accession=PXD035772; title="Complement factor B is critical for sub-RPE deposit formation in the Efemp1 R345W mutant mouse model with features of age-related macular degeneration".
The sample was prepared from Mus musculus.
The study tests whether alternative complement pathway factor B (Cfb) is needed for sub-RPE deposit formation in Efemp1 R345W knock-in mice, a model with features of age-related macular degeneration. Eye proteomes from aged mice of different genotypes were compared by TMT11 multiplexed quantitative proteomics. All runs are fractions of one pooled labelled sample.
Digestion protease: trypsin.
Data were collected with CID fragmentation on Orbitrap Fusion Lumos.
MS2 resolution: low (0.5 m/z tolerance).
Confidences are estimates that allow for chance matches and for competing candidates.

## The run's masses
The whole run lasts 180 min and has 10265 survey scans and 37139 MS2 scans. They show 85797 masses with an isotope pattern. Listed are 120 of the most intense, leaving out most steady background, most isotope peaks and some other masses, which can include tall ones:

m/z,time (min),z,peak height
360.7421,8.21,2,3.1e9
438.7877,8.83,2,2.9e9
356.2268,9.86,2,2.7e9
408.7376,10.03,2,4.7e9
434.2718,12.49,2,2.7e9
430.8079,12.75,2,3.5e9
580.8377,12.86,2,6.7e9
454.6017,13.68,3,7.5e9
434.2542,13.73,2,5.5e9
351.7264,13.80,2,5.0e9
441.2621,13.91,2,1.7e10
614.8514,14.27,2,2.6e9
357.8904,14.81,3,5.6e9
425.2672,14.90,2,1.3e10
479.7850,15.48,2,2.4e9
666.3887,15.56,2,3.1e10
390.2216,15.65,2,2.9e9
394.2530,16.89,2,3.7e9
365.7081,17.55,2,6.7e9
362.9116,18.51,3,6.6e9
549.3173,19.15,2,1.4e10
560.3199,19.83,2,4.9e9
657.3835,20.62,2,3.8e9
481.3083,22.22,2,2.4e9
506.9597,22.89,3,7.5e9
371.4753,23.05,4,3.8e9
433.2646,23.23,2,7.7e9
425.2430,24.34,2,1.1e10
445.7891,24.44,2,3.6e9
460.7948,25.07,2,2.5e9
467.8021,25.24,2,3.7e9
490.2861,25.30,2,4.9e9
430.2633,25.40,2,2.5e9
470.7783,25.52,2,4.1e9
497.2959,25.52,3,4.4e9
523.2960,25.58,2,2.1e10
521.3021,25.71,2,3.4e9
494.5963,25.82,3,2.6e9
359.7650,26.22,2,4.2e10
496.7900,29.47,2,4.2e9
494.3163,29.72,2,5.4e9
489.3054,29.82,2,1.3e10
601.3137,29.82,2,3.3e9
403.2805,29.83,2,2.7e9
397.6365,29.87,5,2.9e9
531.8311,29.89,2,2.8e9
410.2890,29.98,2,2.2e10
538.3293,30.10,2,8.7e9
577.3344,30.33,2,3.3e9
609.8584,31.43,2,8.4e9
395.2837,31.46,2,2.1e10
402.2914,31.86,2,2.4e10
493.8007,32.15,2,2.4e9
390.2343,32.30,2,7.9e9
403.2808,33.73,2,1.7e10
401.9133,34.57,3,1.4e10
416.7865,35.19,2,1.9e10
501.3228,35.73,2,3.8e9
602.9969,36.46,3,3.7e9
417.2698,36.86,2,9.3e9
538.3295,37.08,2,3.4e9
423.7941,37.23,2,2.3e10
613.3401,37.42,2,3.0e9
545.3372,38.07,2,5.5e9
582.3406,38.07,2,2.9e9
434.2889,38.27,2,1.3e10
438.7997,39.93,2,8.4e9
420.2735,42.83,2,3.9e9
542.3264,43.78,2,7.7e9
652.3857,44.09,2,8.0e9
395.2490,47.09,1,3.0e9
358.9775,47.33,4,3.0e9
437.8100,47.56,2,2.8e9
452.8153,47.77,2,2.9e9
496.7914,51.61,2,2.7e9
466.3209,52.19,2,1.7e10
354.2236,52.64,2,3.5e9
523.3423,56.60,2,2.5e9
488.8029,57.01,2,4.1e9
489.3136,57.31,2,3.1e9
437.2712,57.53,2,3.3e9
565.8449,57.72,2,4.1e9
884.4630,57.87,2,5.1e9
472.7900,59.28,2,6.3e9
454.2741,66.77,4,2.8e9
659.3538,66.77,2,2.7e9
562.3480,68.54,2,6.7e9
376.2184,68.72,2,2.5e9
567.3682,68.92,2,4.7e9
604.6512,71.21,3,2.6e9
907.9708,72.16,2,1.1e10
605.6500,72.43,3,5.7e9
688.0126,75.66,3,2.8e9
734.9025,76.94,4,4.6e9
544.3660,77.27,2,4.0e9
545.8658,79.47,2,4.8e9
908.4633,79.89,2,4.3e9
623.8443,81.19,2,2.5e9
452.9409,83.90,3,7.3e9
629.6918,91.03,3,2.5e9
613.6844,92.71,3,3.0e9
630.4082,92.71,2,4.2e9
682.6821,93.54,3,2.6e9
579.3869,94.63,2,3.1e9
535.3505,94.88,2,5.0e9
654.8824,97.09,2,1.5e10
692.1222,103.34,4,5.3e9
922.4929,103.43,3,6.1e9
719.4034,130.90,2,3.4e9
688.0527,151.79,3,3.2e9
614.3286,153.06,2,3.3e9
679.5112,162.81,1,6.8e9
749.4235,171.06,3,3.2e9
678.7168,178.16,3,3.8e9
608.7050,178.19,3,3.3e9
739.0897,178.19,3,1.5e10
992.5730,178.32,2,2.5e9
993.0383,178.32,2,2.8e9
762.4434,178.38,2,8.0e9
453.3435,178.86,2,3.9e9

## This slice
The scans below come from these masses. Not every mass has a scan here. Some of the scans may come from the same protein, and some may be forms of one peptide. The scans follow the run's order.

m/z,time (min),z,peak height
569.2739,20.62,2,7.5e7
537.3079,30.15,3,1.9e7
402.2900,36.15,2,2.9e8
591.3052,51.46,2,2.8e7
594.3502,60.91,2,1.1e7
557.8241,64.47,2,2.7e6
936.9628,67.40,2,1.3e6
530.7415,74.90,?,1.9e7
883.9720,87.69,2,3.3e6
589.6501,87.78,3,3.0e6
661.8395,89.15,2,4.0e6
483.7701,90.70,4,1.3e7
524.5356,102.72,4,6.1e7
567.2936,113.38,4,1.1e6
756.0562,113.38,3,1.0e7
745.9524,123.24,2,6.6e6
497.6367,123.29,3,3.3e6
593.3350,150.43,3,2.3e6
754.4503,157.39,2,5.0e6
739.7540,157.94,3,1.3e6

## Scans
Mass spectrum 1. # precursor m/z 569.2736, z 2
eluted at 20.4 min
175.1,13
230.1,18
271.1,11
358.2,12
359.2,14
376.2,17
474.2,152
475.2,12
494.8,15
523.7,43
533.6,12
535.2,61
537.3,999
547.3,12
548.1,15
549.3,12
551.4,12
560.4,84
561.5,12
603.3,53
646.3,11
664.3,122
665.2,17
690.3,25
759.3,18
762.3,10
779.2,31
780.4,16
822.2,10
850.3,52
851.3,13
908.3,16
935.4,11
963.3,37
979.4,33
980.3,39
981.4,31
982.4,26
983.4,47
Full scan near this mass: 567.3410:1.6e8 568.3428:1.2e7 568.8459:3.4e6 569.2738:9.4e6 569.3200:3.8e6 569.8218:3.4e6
Ion assignments:
| m/z | ion |
|---|---|
| 175.1 | y1 +R |
| 535.2 | y4 +SC[+57.0215]L |
| 664.3 | y5 +E |
| 779.2 | y6 +D |
| 474.2 | b2 +[+229.1629]-ED |
| 603.3 | b3 +E |
| 690.3 | b4 +S |
| 850.3 | b5 +C[+57.0215] |
| 963.3 | b6 +L |
| 560.4 | parent-H2O^2 |
| 475.2 | b2 M+1 |
| 665.2 | y5 M+1 |
| 780.4 | y6 M+1 |
| 851.3 | b5 M+1 |
Plausible peptides: {"[+229.1629]-EDESC[+57.0215]LR": "99%"}
From: Phosducin (Pdc, Q9QW08)

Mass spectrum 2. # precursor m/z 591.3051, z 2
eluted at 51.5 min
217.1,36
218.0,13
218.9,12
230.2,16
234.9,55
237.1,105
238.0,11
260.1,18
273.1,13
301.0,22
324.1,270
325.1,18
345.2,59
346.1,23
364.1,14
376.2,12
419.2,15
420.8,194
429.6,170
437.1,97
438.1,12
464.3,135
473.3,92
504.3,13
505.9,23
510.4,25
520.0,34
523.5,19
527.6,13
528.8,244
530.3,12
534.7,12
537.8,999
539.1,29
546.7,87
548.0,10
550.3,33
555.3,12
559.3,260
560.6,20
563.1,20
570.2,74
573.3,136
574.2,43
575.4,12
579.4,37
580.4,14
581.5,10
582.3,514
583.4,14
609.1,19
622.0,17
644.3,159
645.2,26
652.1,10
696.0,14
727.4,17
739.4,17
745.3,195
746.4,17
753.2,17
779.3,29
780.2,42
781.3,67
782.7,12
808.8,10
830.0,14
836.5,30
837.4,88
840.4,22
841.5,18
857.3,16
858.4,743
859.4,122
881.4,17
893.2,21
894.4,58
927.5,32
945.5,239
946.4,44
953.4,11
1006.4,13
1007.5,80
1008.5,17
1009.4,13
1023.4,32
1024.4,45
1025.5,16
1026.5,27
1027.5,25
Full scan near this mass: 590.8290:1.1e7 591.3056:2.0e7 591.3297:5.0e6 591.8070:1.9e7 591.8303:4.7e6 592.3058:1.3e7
Ion assignments:
| m/z | ion |
|---|---|
| 237.1 | y2 +M[+15.9949]A |
| 324.1 | y3 +S |
| 437.1 | y4 +L |
| 301.0 | b1 +[+229.1629]-A |
| 573.3 | b5 |
| 644.3 | b6 +A |
| 745.3 | b7 +T |
| 858.4 | b8 +L |
| 945.5 | b9 +S |
| 840.4 | b8-H2O |
| 927.5 | b9-H2O |
| 582.3 | parent-H2O^2 |
| 438.1 | y4 M+1 |
| 574.2 | b5 M+1 |
| 645.2 | b6 M+1 |
| 746.4 | b7 M+1 |
| 859.4 | b8 M+1 |
| 946.4 | b9 M+1 |
Plausible peptides: {"[+229.1629]-AGAGSATLSM[+15.9949]A": "99%"}
From: Malate dehydrogenase, mitochondrial (Mdh2, P08249)

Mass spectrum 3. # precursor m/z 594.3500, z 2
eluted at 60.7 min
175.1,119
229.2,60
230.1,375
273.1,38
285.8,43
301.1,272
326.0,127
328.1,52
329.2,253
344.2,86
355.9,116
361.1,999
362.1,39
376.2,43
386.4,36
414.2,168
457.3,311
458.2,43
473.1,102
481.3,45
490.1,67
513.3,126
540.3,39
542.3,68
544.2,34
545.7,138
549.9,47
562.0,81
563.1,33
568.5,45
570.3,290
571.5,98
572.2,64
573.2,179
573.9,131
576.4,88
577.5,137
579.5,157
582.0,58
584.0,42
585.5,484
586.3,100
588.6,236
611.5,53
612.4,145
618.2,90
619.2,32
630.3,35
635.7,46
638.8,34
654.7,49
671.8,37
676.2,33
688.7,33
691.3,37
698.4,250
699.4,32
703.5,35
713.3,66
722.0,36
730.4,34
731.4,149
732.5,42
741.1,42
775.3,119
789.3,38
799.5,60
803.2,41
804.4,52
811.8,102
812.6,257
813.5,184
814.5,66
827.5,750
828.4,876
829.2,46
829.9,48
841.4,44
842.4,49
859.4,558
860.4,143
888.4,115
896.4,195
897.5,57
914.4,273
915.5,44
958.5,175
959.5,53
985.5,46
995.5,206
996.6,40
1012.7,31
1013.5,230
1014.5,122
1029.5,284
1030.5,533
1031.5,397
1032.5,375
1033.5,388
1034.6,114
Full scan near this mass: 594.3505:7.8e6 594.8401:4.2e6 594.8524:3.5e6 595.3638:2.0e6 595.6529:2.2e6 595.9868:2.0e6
Ion assignments:
| m/z | ion |
|---|---|
| 175.1 | y1 +R |
| 361.1 | y3 +SV |
| 618.2 | y5 +QE |
| 731.4 | y6 +I |
| 859.4 | y7 +Q |
| 329.2 | b1 +[+229.1629]-V |
| 457.3 | b2 +Q |
| 570.3 | b3 +I |
| 698.4 | b4 +Q |
| 827.5 | b5 +E |
| 914.4 | b6 +S |
| 1013.5 | b7 +V |
| 473.1 | y4-NH3 |
| 713.3 | y6-H2O |
| 841.4 | y7-H2O |
| 842.4 | y7-NH3 |
| 896.4 | b6-H2O |
| 995.5 | b7-H2O |
| 301.1 | a1 |
| 542.3 | a3 |
| 799.5 | a5 |
| 585.5 | parent-H2O^2 |
| 362.1 | y3 M+1 |
| 458.2 | b2 M+1 |
| 571.5 | b3 M+1 |
| 619.2 | y5 M+1 |
| 699.4 | b4 M+1 |
| 732.5 | y6 M+1 |
| 860.4 | y7 M+1 |
| 915.5 | b6 M+1 |
| 1014.5 | b7 M+1 |
Plausible peptides: {"[+229.1629]-VQIQESVR": "99%"}
From: Phosphoribosyl pyrophosphate synthase-associated protein 2 (Prpsap2, Q8R574)

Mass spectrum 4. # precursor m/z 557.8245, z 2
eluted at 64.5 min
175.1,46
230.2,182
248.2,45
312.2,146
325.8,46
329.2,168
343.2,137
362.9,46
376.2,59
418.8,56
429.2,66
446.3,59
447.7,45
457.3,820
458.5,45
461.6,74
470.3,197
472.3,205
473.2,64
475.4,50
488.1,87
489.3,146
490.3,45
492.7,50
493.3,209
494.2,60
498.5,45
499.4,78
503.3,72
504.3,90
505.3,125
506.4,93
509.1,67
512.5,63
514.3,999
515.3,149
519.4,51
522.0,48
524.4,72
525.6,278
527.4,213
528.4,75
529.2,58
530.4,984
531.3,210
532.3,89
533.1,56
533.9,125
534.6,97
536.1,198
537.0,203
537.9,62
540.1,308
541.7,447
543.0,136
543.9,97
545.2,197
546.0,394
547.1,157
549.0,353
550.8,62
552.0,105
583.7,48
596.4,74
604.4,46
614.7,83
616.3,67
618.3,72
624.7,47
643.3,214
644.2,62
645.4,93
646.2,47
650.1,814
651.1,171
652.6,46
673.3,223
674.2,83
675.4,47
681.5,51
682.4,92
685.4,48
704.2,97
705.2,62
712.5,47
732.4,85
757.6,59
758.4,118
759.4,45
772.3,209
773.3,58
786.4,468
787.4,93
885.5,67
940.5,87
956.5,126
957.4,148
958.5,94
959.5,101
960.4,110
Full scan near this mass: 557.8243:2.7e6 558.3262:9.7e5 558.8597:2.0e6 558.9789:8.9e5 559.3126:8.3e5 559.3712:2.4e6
Ion assignments:
| m/z | ion |
|---|---|
| 175.1 | y1 +R |
| 329.2 | y3 +PG |
| 643.3 | y7 |
| 772.3 | y8 +E |
| 343.2 | b1 +[+229.1629]-L |
| 472.3 | b2 +E |
| 616.3 | b4 +SG |
| 673.3 | b5 +G |
| 786.4 | b6 +I |
| 940.5 | b8 +PG |
| 312.2 | y3-NH3 |
| 758.4 | a6 |
| 549.0 | parent-H2O^2 |
| 473.2 | b2 M+1 |
| 644.2 | y7 M+1 |
| 674.2 | b5 M+1 |
| 773.3 | y8 M+1 |
| 787.4 | b6 M+1 |
Plausible peptides: {"[+229.1629]-LESGGIPGR": "95%"}
From: Adenylate cyclase type 8 (Adcy8, P97490)

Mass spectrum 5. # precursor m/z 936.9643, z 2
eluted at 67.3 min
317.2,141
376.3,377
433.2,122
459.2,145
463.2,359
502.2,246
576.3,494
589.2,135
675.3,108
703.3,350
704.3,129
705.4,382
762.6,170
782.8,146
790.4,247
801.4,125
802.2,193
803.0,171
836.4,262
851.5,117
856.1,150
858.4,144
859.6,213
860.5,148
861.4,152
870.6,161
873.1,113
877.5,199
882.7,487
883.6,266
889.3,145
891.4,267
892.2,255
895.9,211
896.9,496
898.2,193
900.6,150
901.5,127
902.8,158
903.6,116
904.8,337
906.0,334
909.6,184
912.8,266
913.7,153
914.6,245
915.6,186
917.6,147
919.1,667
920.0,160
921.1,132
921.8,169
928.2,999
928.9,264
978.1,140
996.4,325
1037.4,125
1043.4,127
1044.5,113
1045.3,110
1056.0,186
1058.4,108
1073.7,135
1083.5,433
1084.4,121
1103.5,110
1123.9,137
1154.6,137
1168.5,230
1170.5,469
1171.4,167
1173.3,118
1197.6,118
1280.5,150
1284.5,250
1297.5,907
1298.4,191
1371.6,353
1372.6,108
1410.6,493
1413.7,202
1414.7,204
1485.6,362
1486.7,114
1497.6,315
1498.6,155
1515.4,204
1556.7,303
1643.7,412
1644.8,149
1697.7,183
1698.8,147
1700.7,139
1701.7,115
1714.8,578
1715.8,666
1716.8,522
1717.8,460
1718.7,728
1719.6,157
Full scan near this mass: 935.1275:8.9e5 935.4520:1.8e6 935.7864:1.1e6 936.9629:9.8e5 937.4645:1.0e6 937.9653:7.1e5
Ion assignments:
| m/z | ion |
|---|---|
| 376.3 | y1 +K[+229.1629] |
| 463.2 | y2 +S |
| 576.3 | y3 +L |
| 705.4 | y4 +E |
| 836.4 | y5 +M |
| 996.4 | y6 +C[+57.0215] |
| 1083.5 | y7 +S |
| 1170.5 | y8 +S |
| 1284.5 | y9 +N |
| 1371.6 | y10 +S |
| 1485.6 | y11 +N |
| 1556.7 | y12 +A |
| 317.2 | b1 +[+229.1629]-S |
| 502.2 | b3 +AN |
| 589.2 | b4 +S |
| 703.3 | b5 +N |
| 790.4 | b6 +S |
| 877.5 | b7 +S |
| 1037.4 | b8 +C[+57.0215] |
| 1168.5 | b9 +M |
| 1297.5 | b10 +E |
| 1410.6 | b11 +L |
| 1497.6 | b12 +S |
| 1280.5 | b10-NH3 |
| 675.3 | a5 |
| 928.2 | parent-H2O^2 |
| 704.3 | b5 M+1 |
| 1084.4 | y7 M+1 |
| 1171.4 | y8 M+1 |
| 1298.4 | b10 M+1 |
| 1372.6 | y10 M+1 |
| 1486.7 | y11 M+1 |
| 1498.6 | b12 M+1 |
Plausible peptides: {"[+229.1629]-SANSNSSC[+57.0215]MELSK[+229.1629]": "99%"}
From: Phosphoribosyl pyrophosphate synthase-associated protein 2 (Prpsap2, Q8R574)

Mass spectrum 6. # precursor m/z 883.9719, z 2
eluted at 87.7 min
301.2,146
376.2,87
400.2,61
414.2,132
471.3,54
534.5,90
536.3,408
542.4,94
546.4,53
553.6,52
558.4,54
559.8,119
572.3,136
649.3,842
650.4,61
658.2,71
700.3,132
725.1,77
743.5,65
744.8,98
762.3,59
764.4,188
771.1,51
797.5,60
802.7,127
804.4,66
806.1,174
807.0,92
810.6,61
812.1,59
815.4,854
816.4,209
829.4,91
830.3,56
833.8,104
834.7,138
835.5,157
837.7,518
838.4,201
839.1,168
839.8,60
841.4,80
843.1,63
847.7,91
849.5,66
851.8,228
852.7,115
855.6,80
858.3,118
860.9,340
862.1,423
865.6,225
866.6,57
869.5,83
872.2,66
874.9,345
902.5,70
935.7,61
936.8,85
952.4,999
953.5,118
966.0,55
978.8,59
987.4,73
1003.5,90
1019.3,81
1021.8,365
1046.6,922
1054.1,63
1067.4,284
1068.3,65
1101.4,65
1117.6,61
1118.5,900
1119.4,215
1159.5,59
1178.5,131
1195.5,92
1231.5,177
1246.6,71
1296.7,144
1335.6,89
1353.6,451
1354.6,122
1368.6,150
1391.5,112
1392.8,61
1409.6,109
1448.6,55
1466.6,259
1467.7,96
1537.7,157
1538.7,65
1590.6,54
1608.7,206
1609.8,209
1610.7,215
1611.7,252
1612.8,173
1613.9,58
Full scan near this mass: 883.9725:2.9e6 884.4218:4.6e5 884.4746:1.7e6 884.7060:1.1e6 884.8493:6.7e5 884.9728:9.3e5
Ion assignments:
| m/z | ion |
|---|---|
| 376.2 | y1 +K[+229.1629] |
| 536.3 | y2 +C[+57.0215] |
| 649.3 | y3 +I |
| 764.4 | y4 +D |
| 952.4 | y6 +ST |
| 1067.4 | y7 +D |
| 1195.5 | y8 +Q |
| 1296.7 | y9 +T |
| 1353.6 | y10 +G |
| 1466.6 | y11 +L |
| 301.2 | b1 +[+229.1629]-A |
| 414.2 | b2 +L |
| 471.3 | b3 +G |
| 572.3 | b4 +T |
| 700.3 | b5 +Q |
| 815.4 | b6 +D |
| 902.5 | b7 +S |
| 1003.5 | b8 +T |
| 1118.5 | b9 +D |
| 1231.5 | b10 +I |
| 1178.5 | y8-NH3 |
| 1335.6 | y10-H2O |
| 1448.6 | y11-H2O |
| 797.5 | b6-H2O |
| 1101.4 | b9-NH3 |
| 874.9 | parent-H2O^2 |
| 650.4 | y3 M+1 |
| 816.4 | b6 M+1 |
| 953.5 | y6 M+1 |
| 1068.3 | y7 M+1 |
| 1119.4 | b9 M+1 |
| 1354.6 | y10 M+1 |
| 1467.7 | y11 M+1 |
Plausible peptides: {"[+229.1629]-ALGTQDSTDIC[+57.0215]K[+229.1629]": "99%"}
From: Sorting nexin-6 (Snx6, Q6P8X1)

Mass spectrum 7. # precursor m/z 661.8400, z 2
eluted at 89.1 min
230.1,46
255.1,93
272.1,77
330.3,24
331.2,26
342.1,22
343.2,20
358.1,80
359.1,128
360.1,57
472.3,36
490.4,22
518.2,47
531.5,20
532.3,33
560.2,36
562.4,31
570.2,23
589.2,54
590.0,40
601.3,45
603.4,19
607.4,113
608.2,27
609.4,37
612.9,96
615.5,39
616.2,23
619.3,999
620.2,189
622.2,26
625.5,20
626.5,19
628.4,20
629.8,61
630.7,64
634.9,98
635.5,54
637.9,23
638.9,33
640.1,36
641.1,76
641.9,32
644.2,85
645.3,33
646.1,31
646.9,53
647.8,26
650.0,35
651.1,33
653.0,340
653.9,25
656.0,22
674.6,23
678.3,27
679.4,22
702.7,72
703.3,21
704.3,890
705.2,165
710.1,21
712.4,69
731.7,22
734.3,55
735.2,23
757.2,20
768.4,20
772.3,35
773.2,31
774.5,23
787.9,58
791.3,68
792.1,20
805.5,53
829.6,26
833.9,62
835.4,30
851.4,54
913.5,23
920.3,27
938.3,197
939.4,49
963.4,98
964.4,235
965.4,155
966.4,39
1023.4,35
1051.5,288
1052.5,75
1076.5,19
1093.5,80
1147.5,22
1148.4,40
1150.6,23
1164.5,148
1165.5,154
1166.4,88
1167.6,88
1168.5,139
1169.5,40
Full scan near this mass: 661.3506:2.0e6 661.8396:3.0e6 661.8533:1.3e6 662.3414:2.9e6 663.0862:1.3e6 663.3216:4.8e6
Ion assignments:
| m/z | ion |
|---|---|
| 272.1 | y2 +PR |
| 532.3 | y4 +FI |
| 619.3 | y5 +S |
| 734.3 | y6 +D |
| 965.4 | y8 +C[+57.0215]A |
| 358.1 | b1 +[+229.1629]-Q |
| 518.2 | b2 +C[+57.0215] |
| 589.2 | b3 +A |
| 704.3 | b4 +D |
| 791.3 | b5 +S |
| 938.3 | b6 +F |
| 1051.5 | b7 +I |
| 1148.4 | b8 +P |
| 255.1 | y2-NH3 |
| 601.3 | y5-H2O |
| 920.3 | b6-H2O |
| 330.3 | a1 |
| 653.0 | parent-H2O^2 |
| 620.2 | y5 M+1 |
| 705.2 | b4 M+1 |
| 735.2 | y6 M+1 |
| 792.1 | b5 M+1 |
| 939.4 | b6 M+1 |
| 966.4 | y8 M+1 |
| 1052.5 | b7 M+1 |
Plausible peptides: {"[+229.1629]-QC[+57.0215]ADSFIPR": "99%"}
From: IgE-binding protein (Iap, P03975)

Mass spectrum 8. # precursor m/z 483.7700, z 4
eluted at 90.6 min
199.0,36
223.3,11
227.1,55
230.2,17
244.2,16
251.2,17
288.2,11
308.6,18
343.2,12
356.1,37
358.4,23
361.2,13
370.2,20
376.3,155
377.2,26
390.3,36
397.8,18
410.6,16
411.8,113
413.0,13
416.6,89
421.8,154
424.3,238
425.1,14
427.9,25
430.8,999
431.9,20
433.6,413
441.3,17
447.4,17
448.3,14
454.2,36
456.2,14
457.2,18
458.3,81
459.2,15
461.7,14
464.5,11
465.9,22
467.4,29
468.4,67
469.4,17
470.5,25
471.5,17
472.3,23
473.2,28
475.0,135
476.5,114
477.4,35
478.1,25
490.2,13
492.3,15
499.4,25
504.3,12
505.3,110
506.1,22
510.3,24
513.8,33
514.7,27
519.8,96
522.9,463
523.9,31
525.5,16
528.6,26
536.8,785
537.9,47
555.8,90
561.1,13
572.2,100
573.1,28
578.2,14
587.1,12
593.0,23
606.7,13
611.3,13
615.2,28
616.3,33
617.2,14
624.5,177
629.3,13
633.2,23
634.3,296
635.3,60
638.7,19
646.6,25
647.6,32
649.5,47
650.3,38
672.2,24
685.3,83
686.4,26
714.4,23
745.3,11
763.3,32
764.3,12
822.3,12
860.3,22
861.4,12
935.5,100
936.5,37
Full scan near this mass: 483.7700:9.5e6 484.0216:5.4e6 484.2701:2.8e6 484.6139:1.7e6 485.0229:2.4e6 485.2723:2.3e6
Ion assignments:
| m/z | ion |
|---|---|
| 376.3 | y1 +K[+229.1629] |
| 505.3 | y2 +E |
| 634.3 | y3 +E |
| 860.3 | y5 +PE |
| 430.8 | y5^2 |
| 499.4 | y6^2 +H |
| 555.8 | y7^2 +L |
| 624.5 | y8^2 +H |
| 416.6 | y8^3 |
| 458.3 | b2 +[+229.1629]-LD |
| 572.2 | b3 +N |
| 685.3 | b4 +I |
| 411.8 | b5^2 +H |
| 935.5 | b6 +L |
| 468.4 | b6^2 |
| 536.8 | b7^2 +H |
| 433.6 | b9^3 +PE |
| 714.4 | b10^2 +E |
| 476.5 | b10^3 |
| 519.8 | b11^3 +E |
| 616.3 | y3-H2O |
| 377.2 | y1 M+1 |
| 459.2 | b2 M+1 |
| 506.1 | y2 M+1 |
| 573.1 | b3 M+1 |
| 617.2 | y3-H2O M+1 |
| 635.3 | y3 M+1 |
| 686.4 | b4 M+1 |
| 861.4 | y5 M+1 |
| 936.5 | b6 M+1 |
Plausible peptides: {"[+229.1629]-LDNIHLHPEEEK[+229.1629]": "99%"}
From: UBX domain-containing protein 6 (Ubxn6, Q99PL6)

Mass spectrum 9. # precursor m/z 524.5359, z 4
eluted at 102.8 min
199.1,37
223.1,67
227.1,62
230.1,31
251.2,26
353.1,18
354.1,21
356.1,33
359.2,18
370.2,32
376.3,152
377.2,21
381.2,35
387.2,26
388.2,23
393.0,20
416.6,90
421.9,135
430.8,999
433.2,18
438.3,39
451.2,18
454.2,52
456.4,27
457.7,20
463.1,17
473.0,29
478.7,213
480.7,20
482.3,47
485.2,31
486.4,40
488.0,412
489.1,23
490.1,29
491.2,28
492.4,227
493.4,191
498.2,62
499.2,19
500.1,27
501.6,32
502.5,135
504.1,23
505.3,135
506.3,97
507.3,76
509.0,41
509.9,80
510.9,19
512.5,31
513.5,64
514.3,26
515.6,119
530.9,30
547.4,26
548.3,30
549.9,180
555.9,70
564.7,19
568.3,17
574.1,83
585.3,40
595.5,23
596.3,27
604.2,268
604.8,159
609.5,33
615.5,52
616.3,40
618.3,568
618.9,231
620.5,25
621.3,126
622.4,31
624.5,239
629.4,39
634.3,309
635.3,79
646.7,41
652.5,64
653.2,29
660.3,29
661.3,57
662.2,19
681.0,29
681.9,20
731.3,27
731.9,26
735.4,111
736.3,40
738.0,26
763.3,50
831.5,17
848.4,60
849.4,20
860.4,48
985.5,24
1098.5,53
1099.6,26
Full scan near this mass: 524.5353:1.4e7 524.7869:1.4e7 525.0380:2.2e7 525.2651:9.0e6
Relative to scan 8, this peptide measures about 163.06 Da heavier. Recurring here: that scan's y1, y2, y3, y5^2, y7^2, y8^2 and y8^3. Moved by the same mass, divided by the ion's charge: scan 8's b2 to 621.3 (b3 here), b3 to 735.4 (b4 here), b4 to 848.4 (b5 here), b6 to 1098.5 (b7 here), b6^2 to 549.9 (b7^2 here).
Ion assignments:
| m/z | ion |
|---|---|
| 376.3 | y1 +K[+229.1629] |
| 505.3 | y2 +E |
| 634.3 | y3 +E |
| 763.3 | y4 +E |
| 430.8 | y5^2 +P |
| 555.9 | y7^2 +LH |
| 624.5 | y8^2 +H |
| 416.6 | y8^3 |
| 681.0 | y9^2 +I |
| 738.0 | y10^2 +N |
| 492.4 | y10^3 |
| 621.3 | b3 +[+229.1629]-YLD |
| 735.4 | b4 +N |
| 848.4 | b5 +I |
| 985.5 | b6 +H |
| 1098.5 | b7 +L |
| 549.9 | b7^2 |
| 618.3 | b8^2 +H |
| 488.0 | b10^3 +PE |
| 574.1 | b12^3 +EE |
| 377.2 | y1 M+1 |
| 622.4 | b3 M+1 |
| 635.3 | y3 M+1 |
| 736.3 | b4 M+1 |
| 849.4 | b5 M+1 |
| 1099.6 | b7 M+1 |
Plausible peptides: {"[+229.1629]-YLDNIHLHPEEEK[+229.1629]": "99%"}
From: UBX domain-containing protein 6 (Ubxn6, Q99PL6)

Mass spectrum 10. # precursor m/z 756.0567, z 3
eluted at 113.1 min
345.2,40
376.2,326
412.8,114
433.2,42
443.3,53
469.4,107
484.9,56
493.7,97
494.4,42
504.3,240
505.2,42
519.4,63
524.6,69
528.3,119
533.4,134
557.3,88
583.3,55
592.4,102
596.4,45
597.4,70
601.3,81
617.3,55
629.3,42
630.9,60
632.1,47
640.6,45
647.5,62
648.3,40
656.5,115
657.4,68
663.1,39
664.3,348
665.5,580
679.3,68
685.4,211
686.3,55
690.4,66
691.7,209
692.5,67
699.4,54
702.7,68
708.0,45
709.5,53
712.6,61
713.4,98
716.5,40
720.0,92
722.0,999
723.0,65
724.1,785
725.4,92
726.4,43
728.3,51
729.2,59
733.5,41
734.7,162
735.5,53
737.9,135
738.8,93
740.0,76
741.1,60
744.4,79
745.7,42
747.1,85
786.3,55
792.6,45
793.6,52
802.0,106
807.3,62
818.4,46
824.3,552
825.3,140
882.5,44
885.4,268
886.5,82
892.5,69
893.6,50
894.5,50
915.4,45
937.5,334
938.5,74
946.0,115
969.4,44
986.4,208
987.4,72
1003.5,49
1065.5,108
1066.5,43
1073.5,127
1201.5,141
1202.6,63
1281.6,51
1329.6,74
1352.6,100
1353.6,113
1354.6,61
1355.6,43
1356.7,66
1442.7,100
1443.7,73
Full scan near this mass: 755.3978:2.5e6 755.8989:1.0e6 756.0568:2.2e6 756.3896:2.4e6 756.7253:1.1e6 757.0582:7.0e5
Ion assignments:
| m/z | ion |
|---|---|
| 376.2 | y1 +K[+229.1629] |
| 504.3 | y2 +Q |
| 664.3 | y3 +C[+57.0215] |
| 824.3 | y4 +C[+57.0215] |
| 412.8 | y4^2 |
| 937.5 | y5 +L |
| 469.4 | y5^2 |
| 1065.5 | y6 +Q |
| 533.4 | y6^2 |
| 597.4 | y7^2 +Q |
| 691.7 | y9^2 +TS |
| 345.2 | b1 +[+229.1629]-D |
| 557.3 | b3 +VL |
| 685.4 | b4 +Q |
| 885.4 | b6 +AE |
| 986.4 | b7 +T |
| 493.7 | b7^2 |
| 1073.5 | b8 +S |
| 1201.5 | b9 +Q |
| 601.3 | b9^2 |
| 1329.6 | b10 +Q |
| 665.5 | b10^2 |
| 1442.7 | b11 +L |
| 722.0 | b11^2 |
| 802.0 | b12^2 +C[+57.0215] |
| 946.0 | b14^2 +C[+57.0215]Q |
| 807.3 | y4-NH3 |
| 747.1 | y10-H2O^2 |
| 528.3 | b8-H2O^2 |
| 592.4 | b9-H2O^2 |
| 656.5 | b10-H2O^2 |
| 505.2 | y2 M+1 |
| 686.3 | b4 M+1 |
| 825.3 | y4 M+1 |
| 886.5 | b6 M+1 |
| 938.5 | y5 M+1 |
| 987.4 | b7 M+1 |
| 1066.5 | y6 M+1 |
| 1202.6 | b9 M+1 |
| 1443.7 | b11 M+1 |
Plausible peptides: {"[+229.1629]-DVLQAETSQQLC[+57.0215]C[+57.0215]QK[+229.1629]": "99%"}
From: Sorting nexin-6 (Snx6, Q6P8X1)

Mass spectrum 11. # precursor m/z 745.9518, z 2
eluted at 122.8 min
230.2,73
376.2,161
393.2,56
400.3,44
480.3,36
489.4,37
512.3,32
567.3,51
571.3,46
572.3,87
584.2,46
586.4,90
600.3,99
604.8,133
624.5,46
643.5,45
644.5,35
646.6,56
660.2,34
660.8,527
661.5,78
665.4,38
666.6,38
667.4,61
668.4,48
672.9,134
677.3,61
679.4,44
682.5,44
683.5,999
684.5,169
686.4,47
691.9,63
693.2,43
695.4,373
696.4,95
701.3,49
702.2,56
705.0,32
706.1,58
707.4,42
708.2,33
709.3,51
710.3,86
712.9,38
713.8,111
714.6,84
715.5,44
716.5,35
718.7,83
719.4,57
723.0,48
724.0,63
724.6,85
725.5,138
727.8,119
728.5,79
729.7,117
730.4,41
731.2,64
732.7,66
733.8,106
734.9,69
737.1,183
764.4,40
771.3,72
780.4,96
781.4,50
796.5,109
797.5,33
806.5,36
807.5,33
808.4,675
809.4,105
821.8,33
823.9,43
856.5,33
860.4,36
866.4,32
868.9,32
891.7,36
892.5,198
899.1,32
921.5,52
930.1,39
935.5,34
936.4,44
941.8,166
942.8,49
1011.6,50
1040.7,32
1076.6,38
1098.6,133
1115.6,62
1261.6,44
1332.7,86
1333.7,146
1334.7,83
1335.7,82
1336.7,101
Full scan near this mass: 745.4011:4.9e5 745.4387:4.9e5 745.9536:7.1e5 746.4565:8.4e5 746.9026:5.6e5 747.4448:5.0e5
Ion assignments:
| m/z | ion |
|---|---|
| 376.2 | y1 +K[+229.1629] |
| 489.4 | y2 +L |
| 586.4 | y3 +P |
| 683.5 | y4 +P |
| 796.5 | y5 +L |
| 1011.6 | y7 +SQ |
| 393.2 | b1 +[+229.1629]-Y |
| 480.3 | b2 +S |
| 567.3 | b3 +S |
| 695.4 | b4 +Q |
| 808.4 | b5 +L |
| 1115.6 | b8 +PPL |
| 677.3 | b4-H2O |
| 667.4 | a4 |
| 780.4 | a5 |
| 1098.6 | y8 or b8-NH3 |
| 737.1 | parent-H2O^2 |
| 684.5 | y4 M+1 |
| 696.4 | b4 M+1 |
| 797.5 | y5 M+1 |
| 809.4 | b5 M+1 |
Plausible peptides: {"[+229.1629]-YSSQLPPLK[+229.1629]": "99%"}
From: Corrinoid adenosyltransferase MMAB (Mmab, Q9D273)

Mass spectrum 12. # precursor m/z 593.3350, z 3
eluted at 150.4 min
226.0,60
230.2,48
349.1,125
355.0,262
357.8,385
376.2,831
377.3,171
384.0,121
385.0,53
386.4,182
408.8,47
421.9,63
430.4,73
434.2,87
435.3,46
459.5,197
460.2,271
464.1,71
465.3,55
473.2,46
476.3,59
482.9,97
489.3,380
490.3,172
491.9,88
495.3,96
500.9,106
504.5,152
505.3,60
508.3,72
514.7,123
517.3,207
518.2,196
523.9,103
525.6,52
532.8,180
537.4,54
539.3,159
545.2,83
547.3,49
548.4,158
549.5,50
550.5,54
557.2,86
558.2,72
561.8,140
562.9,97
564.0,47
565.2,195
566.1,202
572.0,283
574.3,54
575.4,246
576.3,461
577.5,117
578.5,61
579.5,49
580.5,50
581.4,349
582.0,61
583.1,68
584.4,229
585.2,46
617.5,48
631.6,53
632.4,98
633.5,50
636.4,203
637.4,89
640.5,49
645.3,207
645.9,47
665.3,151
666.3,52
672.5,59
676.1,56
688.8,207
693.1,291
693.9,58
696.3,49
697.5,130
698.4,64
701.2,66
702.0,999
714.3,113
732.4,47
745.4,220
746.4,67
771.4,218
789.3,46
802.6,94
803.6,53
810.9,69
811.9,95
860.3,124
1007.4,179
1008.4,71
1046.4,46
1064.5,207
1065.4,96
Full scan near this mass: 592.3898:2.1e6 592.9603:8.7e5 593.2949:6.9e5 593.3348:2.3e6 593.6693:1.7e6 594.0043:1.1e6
Ion assignments:
| m/z | ion |
|---|---|
| 376.2 | y1 +K[+229.1629] |
| 489.3 | y2 +L |
| 617.5 | y3 +Q |
| 714.3 | y4 +P |
| 357.8 | y4^2 |
| 771.4 | y5 +G |
| 386.4 | y5^2 |
| 460.2 | y6^2 +M[+15.9949] |
| 517.3 | y7^2 +D |
| 434.2 | b2 +[+229.1629]-GF |
| 632.4 | b4 +PT |
| 745.4 | b5 +I |
| 860.3 | b6 +D |
| 1007.4 | b7 +M[+15.9949] |
| 504.5 | b7^2 |
| 1064.5 | b8 +G |
| 532.8 | b8^2 |
| 581.4 | b9^2 +P |
| 645.3 | b10^2 +Q |
| 702.0 | b11^2 +L |
| 495.3 | b7-H2O^2 |
| 523.9 | b8-H2O^2 |
| 636.4 | b10-H2O^2 |
| 377.3 | y1 M+1 |
| 633.5 | b4 M+1 |
| 1008.4 | b7 M+1 |
| 1065.4 | b8 M+1 |
Plausible peptides: {"[+229.1629]-GFPTIDM[+15.9949]GPQLK[+229.1629]": "99%"}
From: Receptor-type tyrosine-protein phosphatase delta (Ptprd, Q64487) (or a close relative)

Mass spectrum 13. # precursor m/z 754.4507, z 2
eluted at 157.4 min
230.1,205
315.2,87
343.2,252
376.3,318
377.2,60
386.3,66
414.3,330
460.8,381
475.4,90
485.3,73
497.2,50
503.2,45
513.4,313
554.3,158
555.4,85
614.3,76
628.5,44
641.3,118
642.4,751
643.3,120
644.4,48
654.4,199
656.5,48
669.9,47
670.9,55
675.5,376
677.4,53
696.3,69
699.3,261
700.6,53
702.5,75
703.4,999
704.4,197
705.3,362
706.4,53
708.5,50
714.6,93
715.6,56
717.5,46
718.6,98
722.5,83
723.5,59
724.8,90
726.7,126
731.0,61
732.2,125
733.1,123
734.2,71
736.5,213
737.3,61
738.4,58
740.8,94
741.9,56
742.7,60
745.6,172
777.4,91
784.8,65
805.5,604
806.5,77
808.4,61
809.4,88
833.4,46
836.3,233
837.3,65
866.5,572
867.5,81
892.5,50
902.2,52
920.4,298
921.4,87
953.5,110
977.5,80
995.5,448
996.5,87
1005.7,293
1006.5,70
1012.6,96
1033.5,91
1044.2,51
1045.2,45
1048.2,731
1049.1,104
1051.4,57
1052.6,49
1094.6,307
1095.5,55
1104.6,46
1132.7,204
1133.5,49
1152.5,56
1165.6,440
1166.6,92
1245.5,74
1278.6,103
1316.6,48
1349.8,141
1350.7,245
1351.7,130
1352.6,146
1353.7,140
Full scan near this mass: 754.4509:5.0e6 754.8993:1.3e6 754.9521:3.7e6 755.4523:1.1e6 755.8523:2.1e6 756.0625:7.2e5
Ion assignments:
| m/z | ion |
|---|---|
| 376.3 | y1 +K[+229.1629] |
| 475.4 | y2 +V |
| 703.4 | y4 +PM |
| 866.5 | y5 +Y |
| 995.5 | y6 +E |
| 1094.6 | y7 +V |
| 1165.6 | y8 +A |
| 343.2 | b1 +[+229.1629]-L |
| 414.3 | b2 +A |
| 513.4 | b3 +V |
| 642.4 | b4 +E |
| 805.5 | b5 +Y |
| 1033.5 | b7 +PM |
| 1132.7 | b8 +V |
| 977.5 | y6-H2O |
| 315.2 | a1 |
| 386.3 | a2 |
| 485.3 | a3 |
| 777.4 | a5 |
| 1104.6 | a8 |
| 745.6 | parent-H2O^2 |
| 377.2 | y1 M+1 |
| 643.3 | b4 M+1 |
| 704.4 | y4 M+1 |
| 806.5 | b5 M+1 |
| 867.5 | y5 M+1 |
| 996.5 | y6 M+1 |
| 1095.5 | y7 M+1 |
| 1133.5 | b8 M+1 |
| 1166.6 | y8 M+1 |
Plausible peptides: {"[+229.1629]-LAVEYPMVK[+229.1629]": "99%"}
From: Phosducin (Pdc, Q9QW08)

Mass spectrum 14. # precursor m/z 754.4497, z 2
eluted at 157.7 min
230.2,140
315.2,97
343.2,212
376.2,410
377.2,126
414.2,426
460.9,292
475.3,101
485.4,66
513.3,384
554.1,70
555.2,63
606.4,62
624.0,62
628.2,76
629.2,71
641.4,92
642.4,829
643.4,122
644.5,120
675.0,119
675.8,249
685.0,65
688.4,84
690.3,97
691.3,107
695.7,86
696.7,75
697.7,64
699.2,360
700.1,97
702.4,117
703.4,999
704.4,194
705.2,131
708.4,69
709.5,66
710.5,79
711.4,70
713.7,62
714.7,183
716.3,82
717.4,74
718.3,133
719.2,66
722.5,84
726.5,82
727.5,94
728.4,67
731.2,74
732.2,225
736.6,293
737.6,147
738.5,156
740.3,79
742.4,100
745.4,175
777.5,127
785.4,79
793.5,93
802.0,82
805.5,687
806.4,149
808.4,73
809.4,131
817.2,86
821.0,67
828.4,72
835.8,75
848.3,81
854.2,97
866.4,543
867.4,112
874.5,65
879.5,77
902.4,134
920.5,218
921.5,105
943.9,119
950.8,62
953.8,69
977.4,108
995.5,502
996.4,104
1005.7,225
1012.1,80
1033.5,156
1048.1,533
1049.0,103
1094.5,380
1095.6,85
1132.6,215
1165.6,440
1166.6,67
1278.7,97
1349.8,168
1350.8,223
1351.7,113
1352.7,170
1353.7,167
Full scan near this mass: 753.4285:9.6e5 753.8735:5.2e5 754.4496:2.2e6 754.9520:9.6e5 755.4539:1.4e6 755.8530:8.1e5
The same precursor as scan 13 and at about the same time. Shared peaks include that scan's b8, y1, y2, y4, y5, y6, y7 and y8.
Ion assignments:
| m/z | ion |
|---|---|
| 376.2 | y1 +K[+229.1629] |
| 475.3 | y2 +V |
| 606.4 | y3 +M |
| 703.4 | y4 +P |
| 866.4 | y5 +Y |
| 995.5 | y6 +E |
| 1094.5 | y7 +V |
| 1165.6 | y8 +A |
| 343.2 | b1 +[+229.1629]-L |
| 414.2 | b2 +A |
| 513.3 | b3 +V |
| 642.4 | b4 +E |
| 805.5 | b5 +Y |
| 902.4 | b6 +P |
| 1033.5 | b7 +M |
| 1132.6 | b8 +V |
| 315.2 | a1 |
| 485.4 | a3 |
| 777.5 | a5 |
| 874.5 | a6 |
| 745.4 | parent-H2O^2 |
| 377.2 | y1 M+1 |
| 643.4 | b4 M+1 |
| 704.4 | y4 M+1 |
| 806.4 | b5 M+1 |
| 867.4 | y5 M+1 |
| 996.4 | y6 M+1 |
| 1095.6 | y7 M+1 |
| 1166.6 | y8 M+1 |
Plausible peptides: {"[+229.1629]-LAVEYPMVK[+229.1629]": "99%"}
From: Phosducin (Pdc, Q9QW08)

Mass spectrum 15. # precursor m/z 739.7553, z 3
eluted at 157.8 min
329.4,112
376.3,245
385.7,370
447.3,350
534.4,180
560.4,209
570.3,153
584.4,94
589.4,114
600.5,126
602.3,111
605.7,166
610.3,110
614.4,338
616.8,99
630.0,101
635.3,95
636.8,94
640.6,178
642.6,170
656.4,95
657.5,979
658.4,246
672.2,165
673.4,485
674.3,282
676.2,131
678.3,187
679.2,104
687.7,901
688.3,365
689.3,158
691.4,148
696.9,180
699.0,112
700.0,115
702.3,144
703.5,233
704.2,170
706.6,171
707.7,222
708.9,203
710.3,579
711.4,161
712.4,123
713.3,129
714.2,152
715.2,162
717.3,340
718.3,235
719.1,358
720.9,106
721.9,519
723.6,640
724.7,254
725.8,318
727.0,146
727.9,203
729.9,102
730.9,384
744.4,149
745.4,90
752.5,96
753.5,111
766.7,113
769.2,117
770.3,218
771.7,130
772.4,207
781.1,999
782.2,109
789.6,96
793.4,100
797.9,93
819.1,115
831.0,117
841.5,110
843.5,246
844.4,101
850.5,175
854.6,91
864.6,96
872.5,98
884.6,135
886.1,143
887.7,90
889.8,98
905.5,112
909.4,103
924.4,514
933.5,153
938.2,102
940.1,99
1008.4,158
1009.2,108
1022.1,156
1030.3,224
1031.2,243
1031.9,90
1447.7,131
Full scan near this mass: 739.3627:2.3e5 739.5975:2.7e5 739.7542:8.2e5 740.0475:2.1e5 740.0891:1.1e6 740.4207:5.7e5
Ion assignments:
| m/z | ion |
|---|---|
| 376.3 | y1 +K[+229.1629] |
| 447.3 | y2 +A |
| 560.4 | y3 +L |
| 657.5 | y4 +P |
| 744.4 | y5 +S |
| 843.5 | y6 +V |
| 640.6 | y9^2 +EC[+57.0215]F |
| 1447.7 | y11 +AP |
| 938.2 | y15^2 |
| 770.3 | b5 |
| 385.7 | b5^2 |
| 841.5 | b6 +A |
| 534.4 | b8^2 +PE |
| 614.4 | b9^2 +C[+57.0215] |
| 687.7 | b10^2 +F |
| 781.1 | b12^2 +VS |
| 886.1 | b14^2 +PL |
| 752.5 | b5-H2O |
| 753.5 | b5-NH3 |
| 658.4 | y4 M+1 |
| 745.4 | y5 M+1 |
| 844.4 | y6 M+1 |
Plausible peptides: {"[+229.1629]-LVRGDAPEC[+57.0215]FVSPLAK[+229.1629]": "99%"}
From: Monofunctional C1-tetrahydrofolate synthase, mitochondrial (Mthfd1l, Q3V3R1)

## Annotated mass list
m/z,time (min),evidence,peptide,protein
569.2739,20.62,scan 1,[+229.1629]-EDESC[+57.0215]LR,Pdc
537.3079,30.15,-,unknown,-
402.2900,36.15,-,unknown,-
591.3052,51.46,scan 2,[+229.1629]-AGAGSATLSM[+15.9949]A,Mdh2
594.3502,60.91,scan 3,[+229.1629]-VQIQESVR,Prpsap2
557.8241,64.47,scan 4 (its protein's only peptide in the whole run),[+229.1629]-LESGGIPGR,Adcy8 (rests on one peptide)
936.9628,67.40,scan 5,[+229.1629]-SANSNSSC[+57.0215]MELSK[+229.1629],Prpsap2
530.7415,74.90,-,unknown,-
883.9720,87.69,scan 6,[+229.1629]-ALGTQDSTDIC[+57.0215]K[+229.1629],Snx6
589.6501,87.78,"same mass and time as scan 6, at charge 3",[+229.1629]-ALGTQDSTDIC[+57.0215]K[+229.1629],Snx6
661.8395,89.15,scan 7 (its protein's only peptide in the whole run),[+229.1629]-QC[+57.0215]ADSFIPR,Iap (rests on one peptide)
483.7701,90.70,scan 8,[+229.1629]-LDNIHLHPEEEK[+229.1629],Ubxn6
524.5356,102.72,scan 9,[+229.1629]-YLDNIHLHPEEEK[+229.1629],Ubxn6
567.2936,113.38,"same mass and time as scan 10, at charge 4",[+229.1629]-DVLQAETSQQLC[+57.0215]C[+57.0215]QK[+229.1629],Snx6
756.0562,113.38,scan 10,[+229.1629]-DVLQAETSQQLC[+57.0215]C[+57.0215]QK[+229.1629],Snx6
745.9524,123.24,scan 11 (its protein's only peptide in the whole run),[+229.1629]-YSSQLPPLK[+229.1629],Mmab (rests on one peptide)
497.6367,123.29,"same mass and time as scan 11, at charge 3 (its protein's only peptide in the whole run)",[+229.1629]-YSSQLPPLK[+229.1629],Mmab (rests on one peptide)
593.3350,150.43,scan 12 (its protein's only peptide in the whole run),[+229.1629]-GFPTIDM[+15.9949]GPQLK[+229.1629],Ptprd (or a close relative) (rests on one peptide)
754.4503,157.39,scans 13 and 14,[+229.1629]-LAVEYPMVK[+229.1629],Pdc
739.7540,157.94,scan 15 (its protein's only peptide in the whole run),[+229.1629]-LVRGDAPEC[+57.0215]FVSPLAK[+229.1629],Mthfd1l (rests on one peptide)

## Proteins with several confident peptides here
- Scans 1, 13 and 14: 2 peptides of Phosducin (Pdc, Q9QW08). These scans cover residues 83-89 and 156-164 of its 244 residues.
- Scans 3 and 5: 2 peptides of Phosphoribosyl pyrophosphate synthase-associated protein 2 (Prpsap2, Q8R574). These scans cover residues 24-36 and 61-68 of its 369 residues.
- Scans 6 and 10: 2 peptides of Sorting nexin-6 (Snx6, Q6P8X1). These scans cover residues 254-265 and 336-350 of its 406 residues.
- Scans 8 and 9: 2 peptides of UBX domain-containing protein 6 (Ubxn6, Q99PL6). These scans cover residues 181-193 of its 442 residues.